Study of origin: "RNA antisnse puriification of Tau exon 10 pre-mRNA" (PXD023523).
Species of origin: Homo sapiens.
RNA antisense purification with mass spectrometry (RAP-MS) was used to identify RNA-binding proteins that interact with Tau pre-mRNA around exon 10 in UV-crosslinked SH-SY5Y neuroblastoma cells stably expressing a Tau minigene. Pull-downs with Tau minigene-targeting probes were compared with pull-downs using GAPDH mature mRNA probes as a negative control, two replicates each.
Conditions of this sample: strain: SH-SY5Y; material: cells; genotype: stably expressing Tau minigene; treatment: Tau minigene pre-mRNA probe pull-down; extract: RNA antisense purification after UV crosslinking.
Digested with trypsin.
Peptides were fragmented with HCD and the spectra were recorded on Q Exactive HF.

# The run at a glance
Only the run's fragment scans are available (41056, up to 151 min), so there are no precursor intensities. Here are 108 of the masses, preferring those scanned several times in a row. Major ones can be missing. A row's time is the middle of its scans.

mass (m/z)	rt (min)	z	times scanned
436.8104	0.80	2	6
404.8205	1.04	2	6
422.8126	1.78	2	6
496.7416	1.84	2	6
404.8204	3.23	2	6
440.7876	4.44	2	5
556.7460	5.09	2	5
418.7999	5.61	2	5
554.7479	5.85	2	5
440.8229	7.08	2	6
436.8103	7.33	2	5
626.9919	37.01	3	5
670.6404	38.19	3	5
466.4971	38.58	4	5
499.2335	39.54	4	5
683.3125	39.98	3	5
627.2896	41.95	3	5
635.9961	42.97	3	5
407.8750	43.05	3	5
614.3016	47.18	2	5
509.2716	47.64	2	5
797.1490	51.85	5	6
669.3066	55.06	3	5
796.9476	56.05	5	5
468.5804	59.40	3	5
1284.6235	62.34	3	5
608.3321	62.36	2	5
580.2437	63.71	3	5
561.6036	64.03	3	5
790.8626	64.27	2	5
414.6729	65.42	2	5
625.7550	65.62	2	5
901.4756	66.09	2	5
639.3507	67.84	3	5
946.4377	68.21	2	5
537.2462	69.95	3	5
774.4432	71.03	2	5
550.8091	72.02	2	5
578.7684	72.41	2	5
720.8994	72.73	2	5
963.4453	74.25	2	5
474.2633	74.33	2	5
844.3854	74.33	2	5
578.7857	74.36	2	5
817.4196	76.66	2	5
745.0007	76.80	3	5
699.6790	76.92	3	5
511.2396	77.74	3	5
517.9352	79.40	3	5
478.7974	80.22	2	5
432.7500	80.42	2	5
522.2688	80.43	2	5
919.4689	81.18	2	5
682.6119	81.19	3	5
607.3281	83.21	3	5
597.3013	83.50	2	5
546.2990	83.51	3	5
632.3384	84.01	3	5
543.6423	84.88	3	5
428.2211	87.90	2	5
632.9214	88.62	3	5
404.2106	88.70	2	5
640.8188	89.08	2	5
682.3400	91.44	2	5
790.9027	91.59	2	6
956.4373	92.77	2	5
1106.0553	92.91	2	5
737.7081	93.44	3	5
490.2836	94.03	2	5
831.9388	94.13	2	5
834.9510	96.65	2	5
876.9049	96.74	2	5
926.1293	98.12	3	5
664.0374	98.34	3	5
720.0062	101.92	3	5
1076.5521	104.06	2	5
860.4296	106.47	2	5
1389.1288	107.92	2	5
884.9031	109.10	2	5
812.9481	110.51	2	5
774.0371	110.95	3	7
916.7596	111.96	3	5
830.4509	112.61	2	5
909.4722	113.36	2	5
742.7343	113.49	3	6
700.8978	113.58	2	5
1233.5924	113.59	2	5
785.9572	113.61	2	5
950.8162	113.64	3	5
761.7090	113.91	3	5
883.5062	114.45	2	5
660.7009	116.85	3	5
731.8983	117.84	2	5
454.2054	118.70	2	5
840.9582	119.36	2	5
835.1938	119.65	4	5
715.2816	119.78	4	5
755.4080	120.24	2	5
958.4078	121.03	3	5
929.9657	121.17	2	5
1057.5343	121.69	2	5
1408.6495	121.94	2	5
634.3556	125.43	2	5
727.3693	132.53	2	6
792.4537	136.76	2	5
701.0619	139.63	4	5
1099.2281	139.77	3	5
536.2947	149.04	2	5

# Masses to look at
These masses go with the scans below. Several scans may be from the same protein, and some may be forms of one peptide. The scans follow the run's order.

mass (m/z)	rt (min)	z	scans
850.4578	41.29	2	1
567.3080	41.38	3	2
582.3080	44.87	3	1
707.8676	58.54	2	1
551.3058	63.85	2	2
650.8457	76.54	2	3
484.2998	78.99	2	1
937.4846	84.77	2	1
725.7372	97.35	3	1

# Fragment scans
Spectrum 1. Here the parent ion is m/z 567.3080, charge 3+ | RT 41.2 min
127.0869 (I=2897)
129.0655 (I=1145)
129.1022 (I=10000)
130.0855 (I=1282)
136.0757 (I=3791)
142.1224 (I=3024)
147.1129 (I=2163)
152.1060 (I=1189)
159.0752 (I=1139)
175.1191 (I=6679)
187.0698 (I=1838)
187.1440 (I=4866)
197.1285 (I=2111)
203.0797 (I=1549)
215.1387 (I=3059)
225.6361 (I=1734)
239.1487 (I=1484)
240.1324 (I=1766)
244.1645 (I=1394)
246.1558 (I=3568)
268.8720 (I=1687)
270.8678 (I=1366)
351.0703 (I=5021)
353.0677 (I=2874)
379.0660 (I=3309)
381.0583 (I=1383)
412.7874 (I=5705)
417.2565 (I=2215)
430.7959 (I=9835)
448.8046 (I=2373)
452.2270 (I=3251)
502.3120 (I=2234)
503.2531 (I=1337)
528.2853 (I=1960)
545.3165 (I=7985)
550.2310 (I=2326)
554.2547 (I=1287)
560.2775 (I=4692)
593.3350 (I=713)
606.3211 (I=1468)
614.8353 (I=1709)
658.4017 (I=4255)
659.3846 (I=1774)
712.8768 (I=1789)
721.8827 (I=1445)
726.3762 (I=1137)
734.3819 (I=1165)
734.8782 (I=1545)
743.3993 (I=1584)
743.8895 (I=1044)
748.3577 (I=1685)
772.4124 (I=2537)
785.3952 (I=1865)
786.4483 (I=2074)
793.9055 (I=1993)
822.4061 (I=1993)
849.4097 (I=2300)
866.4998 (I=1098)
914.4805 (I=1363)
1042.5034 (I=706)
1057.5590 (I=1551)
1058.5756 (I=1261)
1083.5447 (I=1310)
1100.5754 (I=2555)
Peptide call: LTEQKGEQQIQK(carb)AR (high)
Protein: FACT complex subunit SPT16 (SUPT16H, Q9Y5B9)
Fragment matches: 175.1191 y1, 187.1440 a2, 197.1285 b2-H2O, 215.1387 b2, 246.1558 y2, 417.2565 y3, 528.2853 y4-NH3, 545.3165 y4, 606.3211 y10-NH3^2+, 614.8353 y10^2+, 658.4017 y5, 734.3819 y12-H2O^2+, 734.8782 y12-NH3^2+, 743.3993 y12^2+, 785.3952 y13-NH3^2+, 786.4483 y6, 793.9055 y13^2+, 1042.5034 b9, 1083.5447 y9-NH3, 1100.5754 y9

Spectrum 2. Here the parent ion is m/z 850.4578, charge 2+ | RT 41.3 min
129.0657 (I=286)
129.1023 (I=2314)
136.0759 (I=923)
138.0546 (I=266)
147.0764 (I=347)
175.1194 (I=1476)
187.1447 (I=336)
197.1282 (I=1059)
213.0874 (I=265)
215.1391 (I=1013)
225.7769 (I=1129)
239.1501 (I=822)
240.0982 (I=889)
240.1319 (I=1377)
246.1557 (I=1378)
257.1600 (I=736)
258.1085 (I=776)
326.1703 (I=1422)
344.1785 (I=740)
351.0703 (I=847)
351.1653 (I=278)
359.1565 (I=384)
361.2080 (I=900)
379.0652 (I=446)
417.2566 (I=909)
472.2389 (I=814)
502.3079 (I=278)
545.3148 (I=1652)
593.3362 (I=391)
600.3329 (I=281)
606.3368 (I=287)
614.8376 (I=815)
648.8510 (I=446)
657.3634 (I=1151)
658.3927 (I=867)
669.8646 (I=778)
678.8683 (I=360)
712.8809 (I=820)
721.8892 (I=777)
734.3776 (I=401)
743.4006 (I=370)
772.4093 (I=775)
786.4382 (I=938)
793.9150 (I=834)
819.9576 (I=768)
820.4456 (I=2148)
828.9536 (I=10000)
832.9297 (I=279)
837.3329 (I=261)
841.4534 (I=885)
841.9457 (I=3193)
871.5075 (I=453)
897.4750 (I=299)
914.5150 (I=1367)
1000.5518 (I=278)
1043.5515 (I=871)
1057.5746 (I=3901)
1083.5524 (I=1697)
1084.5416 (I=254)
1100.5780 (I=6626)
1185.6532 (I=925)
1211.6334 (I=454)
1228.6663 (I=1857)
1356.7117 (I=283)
The same neutral mass as scan 1, at another charge and at about the same time. The peaks in common include that scan's y2, y3, y4, y5, y9, y10^2+, y12^2+ and y13^2+.
Peptide call: LTEQKGEQQIQK(carb)AR (high)
Protein: FACT complex subunit SPT16 (SUPT16H, Q9Y5B9)
Fragment matches: 175.1194 y1, 187.1447 a2, 197.1282 b2-H2O, 215.1391 b2, 240.0982 internal-EQ-H2O, 246.1557 y2, 257.1600 internal-QK, 258.1085 internal-EQ, 326.1703 b3-H2O, 344.1785 b3, 359.1565 internal-TEQ, 417.2566 y3, 472.2389 b4, 545.3148 y4, 600.3329 b5, 606.3368 y10-NH3^2+, 614.8376 y10^2+, 657.3634 b6, 658.3927 y5, 669.8646 y11-H2O^2+, 678.8683 y11^2+, 734.3776 y12-H2O^2+, 743.4006 y12^2+, 793.9150 y13^2+, 841.4534 parent-H2O^2+, 841.9457 parent-NH3^2+, 897.4750 y7-NH3, 914.5150 y7, 1043.5515 y8, 1083.5524 y9-NH3, 1100.5780 y9, 1211.6334 y10-NH3, 1228.6663 y10, 1356.7117 y11

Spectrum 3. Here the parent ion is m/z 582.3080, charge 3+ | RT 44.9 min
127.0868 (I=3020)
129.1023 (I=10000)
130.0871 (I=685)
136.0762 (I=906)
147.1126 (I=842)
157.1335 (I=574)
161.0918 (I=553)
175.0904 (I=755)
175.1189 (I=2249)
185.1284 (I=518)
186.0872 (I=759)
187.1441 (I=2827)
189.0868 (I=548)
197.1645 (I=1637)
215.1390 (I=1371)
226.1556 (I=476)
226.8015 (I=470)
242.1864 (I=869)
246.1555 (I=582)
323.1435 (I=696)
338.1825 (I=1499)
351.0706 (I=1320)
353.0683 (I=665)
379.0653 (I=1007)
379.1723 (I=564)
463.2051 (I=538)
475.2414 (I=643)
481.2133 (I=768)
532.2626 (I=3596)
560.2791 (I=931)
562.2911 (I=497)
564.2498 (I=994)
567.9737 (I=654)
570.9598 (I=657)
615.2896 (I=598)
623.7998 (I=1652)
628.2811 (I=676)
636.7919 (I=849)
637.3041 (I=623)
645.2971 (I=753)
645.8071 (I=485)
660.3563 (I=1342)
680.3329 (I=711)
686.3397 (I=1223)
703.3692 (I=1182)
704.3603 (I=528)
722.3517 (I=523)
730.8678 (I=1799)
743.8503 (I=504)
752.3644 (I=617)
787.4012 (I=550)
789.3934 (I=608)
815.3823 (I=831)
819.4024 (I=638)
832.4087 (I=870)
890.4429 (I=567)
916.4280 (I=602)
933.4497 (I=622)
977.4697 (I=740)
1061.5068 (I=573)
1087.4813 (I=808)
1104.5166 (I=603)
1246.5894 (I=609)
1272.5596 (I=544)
Peptide call: not identified

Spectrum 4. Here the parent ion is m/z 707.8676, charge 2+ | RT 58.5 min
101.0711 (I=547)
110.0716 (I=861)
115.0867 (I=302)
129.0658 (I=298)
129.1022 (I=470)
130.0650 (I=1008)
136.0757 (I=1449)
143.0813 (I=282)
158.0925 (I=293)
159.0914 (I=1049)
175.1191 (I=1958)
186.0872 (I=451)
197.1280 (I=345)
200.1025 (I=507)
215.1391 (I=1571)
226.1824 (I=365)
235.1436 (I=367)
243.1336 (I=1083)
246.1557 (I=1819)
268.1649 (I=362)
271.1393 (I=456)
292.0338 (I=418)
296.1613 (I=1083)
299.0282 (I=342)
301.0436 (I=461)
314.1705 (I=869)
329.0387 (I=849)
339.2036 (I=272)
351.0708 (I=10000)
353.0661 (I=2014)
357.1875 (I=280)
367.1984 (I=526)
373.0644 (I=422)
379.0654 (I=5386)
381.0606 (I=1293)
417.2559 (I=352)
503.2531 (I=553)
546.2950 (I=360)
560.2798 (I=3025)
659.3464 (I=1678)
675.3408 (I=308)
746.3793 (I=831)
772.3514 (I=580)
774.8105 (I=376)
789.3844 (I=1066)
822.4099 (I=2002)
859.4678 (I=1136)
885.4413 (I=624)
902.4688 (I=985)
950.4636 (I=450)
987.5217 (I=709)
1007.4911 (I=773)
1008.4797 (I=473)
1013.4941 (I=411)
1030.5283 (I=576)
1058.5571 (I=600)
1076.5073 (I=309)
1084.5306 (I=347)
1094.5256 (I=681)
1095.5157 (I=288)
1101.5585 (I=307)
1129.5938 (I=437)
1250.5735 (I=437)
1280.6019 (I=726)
Peptide call: ELAAQLNEEAK(carb)R (moderate)
Protein: FACT complex subunit SPT16 (SUPT16H, Q9Y5B9), if the peptide is right
Fragment matches: 101.0711 imm(Q), 158.0925 y1-NH3, 175.1191 y1, 215.1391 a2, 243.1336 b2, 271.1393 internal-AAQ, 296.1613 b3-H2O, 314.1705 b3, 367.1984 b4-H2O, 417.2559 y3, 546.2950 y4, 675.3408 y5, 772.3514 y6-NH3, 789.3844 y6, 885.4413 y7-NH3, 902.4688 y7, 1013.4941 y8-NH3, 1030.5283 y8, 1084.5306 y9-NH3, 1101.5585 y9

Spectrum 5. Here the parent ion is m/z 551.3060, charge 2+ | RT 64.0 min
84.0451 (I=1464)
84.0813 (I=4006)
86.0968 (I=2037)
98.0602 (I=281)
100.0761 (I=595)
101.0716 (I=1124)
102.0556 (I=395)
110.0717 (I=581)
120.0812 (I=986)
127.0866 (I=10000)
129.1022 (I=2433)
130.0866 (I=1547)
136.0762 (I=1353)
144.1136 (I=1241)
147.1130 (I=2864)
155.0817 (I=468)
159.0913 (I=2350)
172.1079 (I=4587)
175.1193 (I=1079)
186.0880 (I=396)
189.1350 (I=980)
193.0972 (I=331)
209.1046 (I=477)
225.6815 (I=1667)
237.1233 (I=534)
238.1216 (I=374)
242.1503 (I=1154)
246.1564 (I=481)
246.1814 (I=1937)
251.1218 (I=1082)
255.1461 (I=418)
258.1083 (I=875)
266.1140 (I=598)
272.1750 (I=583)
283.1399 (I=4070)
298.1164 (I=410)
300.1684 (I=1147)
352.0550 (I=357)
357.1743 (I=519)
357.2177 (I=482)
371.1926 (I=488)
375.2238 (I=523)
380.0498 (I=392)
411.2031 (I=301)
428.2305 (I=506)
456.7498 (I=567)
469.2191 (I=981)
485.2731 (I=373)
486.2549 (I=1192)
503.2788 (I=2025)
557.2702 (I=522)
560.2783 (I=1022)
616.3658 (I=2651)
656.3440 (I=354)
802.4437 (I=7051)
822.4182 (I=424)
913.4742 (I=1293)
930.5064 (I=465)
Peptide call: K(carb)QWLQEVK (low); (carb)-KQWLQEVK (very low)
Same sequence; the site is what is uncertain.
Protein: Aspartate aminotransferase, mitochondrial (GOT2, P00505)
Fragment matches (top candidate): 84.0451 imm(E-H2O), 84.0813 imm(K-NH3), 86.0968 imm(L/I), 101.0716 imm(Q), 102.0556 imm(E), 129.1022 y1-H2O, 130.0866 y1-NH3, 144.1136 a1, 147.1130 y1, 159.0913 imm(W), 242.1503 internal-LQ, 246.1814 y2, 258.1083 internal-QE, 272.1750 a2, 283.1399 b2-NH3, 300.1684 b2, 357.1743 internal-QEV, 357.2177 y3-H2O, 371.1926 internal-LQE, 375.2238 y3, 428.2305 internal-QWL, 456.7498 y7-H2O^2+, 469.2191 b3-NH3, 485.2731 y4-H2O, 503.2788 y4, 557.2702 internal-WLQE, 616.3658 y5, 802.4437 y6, 913.4742 y7-NH3, 930.5064 y7

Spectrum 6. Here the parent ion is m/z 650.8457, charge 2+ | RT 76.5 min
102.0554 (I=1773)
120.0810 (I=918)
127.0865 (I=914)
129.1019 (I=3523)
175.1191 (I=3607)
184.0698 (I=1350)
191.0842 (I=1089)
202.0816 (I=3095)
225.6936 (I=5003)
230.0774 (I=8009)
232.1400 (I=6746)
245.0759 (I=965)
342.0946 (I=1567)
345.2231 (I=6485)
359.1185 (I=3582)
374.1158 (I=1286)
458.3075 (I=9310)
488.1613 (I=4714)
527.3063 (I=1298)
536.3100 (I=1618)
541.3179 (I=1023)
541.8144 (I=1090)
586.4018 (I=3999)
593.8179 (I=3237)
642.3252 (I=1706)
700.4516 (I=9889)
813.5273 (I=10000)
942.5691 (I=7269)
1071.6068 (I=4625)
Peptide call: NDEELNKLLGR (very high)
Protein: Histone H2A type 1-B/E (H2AC4, P04908) (or a close relative)
Fragment matches: 102.0554 imm(E), 175.1191 y1, 202.0816 a2, 230.0774 b2, 232.1400 y2, 245.0759 internal-DE, 342.0946 b3-NH3, 345.2231 y3, 359.1185 b3, 374.1158 internal-DEE, 458.3075 y4, 488.1613 b4, 527.3063 y9-H2O^2+, 536.3100 y9^2+, 586.4018 y5, 593.8179 y10^2+, 642.3252 parent-NH3^2+, 813.5273 y7, 942.5691 y8, 1071.6068 y9

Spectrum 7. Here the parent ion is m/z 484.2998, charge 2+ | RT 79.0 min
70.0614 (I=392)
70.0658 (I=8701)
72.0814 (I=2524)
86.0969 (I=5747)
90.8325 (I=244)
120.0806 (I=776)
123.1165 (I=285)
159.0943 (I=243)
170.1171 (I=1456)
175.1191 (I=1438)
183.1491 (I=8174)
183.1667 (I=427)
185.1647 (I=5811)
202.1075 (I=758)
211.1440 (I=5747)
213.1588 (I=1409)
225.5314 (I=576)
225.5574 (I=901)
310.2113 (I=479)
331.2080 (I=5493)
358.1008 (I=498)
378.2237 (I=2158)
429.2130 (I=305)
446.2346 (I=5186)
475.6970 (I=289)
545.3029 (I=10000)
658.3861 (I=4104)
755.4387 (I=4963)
Peptide call: LVPLVN(deam)GVR (very high)
Protein: Monofunctional C1-tetrahydrofolate synthase, mitochondrial (MTHFD1L, Q6UB35)
Fragment matches: 70.0658 imm(P), 72.0814 imm(V), 86.0969 imm(L/I), 175.1191 y1, 183.1491 internal-PL-CO, 185.1647 a2, 211.1440 internal-PL, 213.1588 b2, 310.2113 b3, 331.2080 y3, 378.2237 y7^2+, 429.2130 y4-NH3, 446.2346 y4, 545.3029 y5, 658.3861 y6, 755.4387 y7

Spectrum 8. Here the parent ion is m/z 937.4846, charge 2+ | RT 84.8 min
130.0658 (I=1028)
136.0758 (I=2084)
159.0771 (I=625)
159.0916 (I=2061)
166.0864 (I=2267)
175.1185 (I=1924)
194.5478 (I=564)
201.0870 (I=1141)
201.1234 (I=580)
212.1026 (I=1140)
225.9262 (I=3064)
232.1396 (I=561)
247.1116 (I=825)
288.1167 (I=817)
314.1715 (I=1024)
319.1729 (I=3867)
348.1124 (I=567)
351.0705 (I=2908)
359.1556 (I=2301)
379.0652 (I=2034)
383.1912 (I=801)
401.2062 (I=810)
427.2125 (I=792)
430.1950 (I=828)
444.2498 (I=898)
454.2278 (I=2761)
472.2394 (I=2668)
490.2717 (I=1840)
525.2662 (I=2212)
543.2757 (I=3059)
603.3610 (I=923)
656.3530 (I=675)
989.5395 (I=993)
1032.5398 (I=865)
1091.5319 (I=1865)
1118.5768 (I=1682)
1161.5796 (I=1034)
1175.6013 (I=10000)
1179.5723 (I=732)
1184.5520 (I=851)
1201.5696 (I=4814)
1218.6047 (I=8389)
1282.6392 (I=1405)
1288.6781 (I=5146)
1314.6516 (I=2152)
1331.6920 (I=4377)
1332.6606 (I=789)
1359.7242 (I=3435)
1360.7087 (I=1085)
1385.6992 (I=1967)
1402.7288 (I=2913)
Peptide call: ASAELALGENSEVLK(carb)SGR (high)
Protein: Aspartate aminotransferase, mitochondrial (GOT2, P00505)
Fragment matches: 159.0771 b2, 175.1185 y1, 201.0870 internal-AE, 212.1026 b3-H2O, 232.1396 y2, 288.1167 internal-SAE, 314.1715 internal-AEL, 319.1729 y3, 359.1556 b4, 430.1950 internal-NSEV, 454.2278 b5-H2O, 472.2394 b5, 490.2717 y4, 525.2662 b6-H2O, 543.2757 b6, 603.3610 y5, 1032.5398 y9, 1161.5796 y10, 1201.5696 y11-NH3, 1218.6047 y11, 1314.6516 y12-NH3, 1331.6920 y12, 1385.6992 y13-NH3, 1402.7288 y13

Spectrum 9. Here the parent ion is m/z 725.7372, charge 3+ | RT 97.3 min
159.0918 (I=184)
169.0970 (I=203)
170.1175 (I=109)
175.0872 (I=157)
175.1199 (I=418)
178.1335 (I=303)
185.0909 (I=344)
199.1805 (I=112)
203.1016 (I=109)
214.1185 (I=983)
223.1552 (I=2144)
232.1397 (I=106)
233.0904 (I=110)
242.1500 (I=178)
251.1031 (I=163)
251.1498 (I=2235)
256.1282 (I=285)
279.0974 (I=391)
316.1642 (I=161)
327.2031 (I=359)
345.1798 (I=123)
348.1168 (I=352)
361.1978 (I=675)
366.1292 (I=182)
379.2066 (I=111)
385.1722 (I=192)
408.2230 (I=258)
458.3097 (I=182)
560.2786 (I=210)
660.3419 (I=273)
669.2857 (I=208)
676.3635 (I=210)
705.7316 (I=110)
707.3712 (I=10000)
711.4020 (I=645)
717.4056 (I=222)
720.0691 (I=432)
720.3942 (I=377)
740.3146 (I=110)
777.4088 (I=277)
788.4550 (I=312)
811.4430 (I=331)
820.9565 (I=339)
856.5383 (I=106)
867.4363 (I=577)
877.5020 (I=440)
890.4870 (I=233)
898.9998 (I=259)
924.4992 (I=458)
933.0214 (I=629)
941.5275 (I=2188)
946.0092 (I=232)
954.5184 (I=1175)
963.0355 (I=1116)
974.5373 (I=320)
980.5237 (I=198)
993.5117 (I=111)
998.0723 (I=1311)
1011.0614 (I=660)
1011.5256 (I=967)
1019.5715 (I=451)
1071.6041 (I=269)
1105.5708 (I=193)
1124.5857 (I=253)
Peptide call: HLQLAIRNDEELNK(carb)LLGR (very low)
Protein: Histone H2A type 1-B/E (H2AC4, P04908) (or a close relative), if the peptide is right
Fragment matches: 175.1199 y1, 223.1552 a2, 232.1397 y2, 251.1498 b2, 361.1978 b3-H2O, 379.2066 b3, 458.3097 y4, 660.3419 b11^2+, 720.0691 parent-NH3^3+, 856.5383 y7, 890.4870 y15-NH3^2+, 898.9998 y15^2+, 954.5184 y16-NH3^2+, 963.0355 y16^2+, 1011.0614 y17-NH3^2+, 1019.5715 y17^2+

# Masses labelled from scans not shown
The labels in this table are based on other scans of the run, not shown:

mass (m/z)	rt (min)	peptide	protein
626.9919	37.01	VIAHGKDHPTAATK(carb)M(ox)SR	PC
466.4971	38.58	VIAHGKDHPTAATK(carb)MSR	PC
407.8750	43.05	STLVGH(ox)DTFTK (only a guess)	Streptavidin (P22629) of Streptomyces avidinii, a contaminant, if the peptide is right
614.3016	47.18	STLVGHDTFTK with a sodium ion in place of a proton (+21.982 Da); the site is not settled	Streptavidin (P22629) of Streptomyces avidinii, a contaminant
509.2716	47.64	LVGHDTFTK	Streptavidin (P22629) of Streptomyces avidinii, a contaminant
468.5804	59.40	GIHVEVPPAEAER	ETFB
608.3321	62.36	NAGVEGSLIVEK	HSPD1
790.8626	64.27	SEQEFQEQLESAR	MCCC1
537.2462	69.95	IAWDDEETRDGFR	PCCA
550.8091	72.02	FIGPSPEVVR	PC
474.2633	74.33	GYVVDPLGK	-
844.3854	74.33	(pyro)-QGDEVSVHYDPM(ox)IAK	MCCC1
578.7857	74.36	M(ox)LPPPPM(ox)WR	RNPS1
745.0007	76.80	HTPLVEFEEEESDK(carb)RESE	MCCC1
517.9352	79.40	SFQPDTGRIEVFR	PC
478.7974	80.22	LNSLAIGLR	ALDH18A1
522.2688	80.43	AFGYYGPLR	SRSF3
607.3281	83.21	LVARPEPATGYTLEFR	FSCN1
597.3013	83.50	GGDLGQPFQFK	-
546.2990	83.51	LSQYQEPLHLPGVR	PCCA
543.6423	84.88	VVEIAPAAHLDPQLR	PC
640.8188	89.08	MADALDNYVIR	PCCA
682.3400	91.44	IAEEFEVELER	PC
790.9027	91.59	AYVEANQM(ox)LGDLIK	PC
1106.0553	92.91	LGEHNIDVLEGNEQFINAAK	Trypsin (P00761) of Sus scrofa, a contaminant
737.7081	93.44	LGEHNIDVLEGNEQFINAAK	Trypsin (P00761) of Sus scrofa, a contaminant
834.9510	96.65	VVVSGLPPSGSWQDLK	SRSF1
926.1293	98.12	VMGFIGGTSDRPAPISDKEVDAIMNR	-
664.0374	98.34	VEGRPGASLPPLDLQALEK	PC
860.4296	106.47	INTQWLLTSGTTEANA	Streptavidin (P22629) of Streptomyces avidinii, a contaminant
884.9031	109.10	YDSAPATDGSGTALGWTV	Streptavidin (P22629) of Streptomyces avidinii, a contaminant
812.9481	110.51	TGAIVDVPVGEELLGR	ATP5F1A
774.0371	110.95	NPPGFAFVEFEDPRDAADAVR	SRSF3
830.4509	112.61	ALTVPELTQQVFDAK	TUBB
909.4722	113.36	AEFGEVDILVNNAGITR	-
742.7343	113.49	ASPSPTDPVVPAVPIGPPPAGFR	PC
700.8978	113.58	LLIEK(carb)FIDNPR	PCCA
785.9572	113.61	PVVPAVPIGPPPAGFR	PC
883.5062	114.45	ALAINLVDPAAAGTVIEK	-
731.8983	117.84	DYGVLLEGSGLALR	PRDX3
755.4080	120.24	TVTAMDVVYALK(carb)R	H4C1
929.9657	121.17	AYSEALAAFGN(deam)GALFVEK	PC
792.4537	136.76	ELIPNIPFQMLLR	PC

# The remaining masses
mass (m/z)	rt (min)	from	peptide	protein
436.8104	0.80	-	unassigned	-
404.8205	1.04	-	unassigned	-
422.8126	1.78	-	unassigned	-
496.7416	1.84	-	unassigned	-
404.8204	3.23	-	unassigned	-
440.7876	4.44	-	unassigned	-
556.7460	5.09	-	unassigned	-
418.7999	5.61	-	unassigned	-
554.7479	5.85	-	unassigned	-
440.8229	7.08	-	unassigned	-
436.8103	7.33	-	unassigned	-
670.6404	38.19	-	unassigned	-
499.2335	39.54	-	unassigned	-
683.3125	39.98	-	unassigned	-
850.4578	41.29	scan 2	LTEQKGEQQIQK(carb)AR	SUPT16H
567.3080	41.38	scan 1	LTEQKGEQQIQK(carb)AR	SUPT16H
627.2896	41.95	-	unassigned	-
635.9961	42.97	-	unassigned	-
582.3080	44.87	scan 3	unassigned	-
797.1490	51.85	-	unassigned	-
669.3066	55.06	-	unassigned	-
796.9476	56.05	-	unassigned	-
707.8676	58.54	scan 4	ELAAQLNEEAK(carb)R (uncertain)	SUPT16H, if the peptide is right
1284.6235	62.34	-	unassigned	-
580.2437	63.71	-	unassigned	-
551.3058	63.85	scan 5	K(carb)QWLQEVK (site uncertain)	GOT2
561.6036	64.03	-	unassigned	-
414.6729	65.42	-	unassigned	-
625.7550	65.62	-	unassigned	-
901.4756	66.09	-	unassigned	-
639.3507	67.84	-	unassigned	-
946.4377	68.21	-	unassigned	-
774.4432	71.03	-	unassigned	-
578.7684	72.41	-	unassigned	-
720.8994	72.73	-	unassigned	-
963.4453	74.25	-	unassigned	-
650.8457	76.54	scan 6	NDEELNKLLGR	H2AC4 (or a close relative)
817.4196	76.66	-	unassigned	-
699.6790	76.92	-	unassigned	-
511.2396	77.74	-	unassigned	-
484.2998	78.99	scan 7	LVPLVN(deam)GVR	MTHFD1L
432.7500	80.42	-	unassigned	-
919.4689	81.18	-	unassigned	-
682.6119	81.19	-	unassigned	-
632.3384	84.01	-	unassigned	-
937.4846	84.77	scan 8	ASAELALGENSEVLK(carb)SGR	GOT2
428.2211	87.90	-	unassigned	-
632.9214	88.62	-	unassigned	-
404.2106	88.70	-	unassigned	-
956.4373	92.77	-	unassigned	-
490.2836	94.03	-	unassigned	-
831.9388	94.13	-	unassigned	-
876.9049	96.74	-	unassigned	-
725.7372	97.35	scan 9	HLQLAIRNDEELNK(carb)LLGR (only a guess)	H2AC4 (or a close relative), if the peptide is right
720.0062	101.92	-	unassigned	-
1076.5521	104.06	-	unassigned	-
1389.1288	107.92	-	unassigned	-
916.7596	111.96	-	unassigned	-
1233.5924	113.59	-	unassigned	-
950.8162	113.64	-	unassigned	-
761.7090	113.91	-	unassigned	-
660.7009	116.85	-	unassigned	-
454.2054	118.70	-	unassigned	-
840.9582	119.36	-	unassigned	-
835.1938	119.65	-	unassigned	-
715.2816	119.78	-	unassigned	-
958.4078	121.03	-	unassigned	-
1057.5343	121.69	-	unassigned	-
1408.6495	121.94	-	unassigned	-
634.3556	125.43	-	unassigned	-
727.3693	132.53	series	likely a PEG-type polymer or detergent, in a series 44.026 Da apart in neutral mass	-
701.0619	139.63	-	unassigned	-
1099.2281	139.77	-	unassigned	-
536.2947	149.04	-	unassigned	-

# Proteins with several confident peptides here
- Scans 5 and 8: 2 peptides of Aspartate aminotransferase, mitochondrial (GOT2, P00505). These scans cover residues 108-125 and 338-345 of its 430 residues.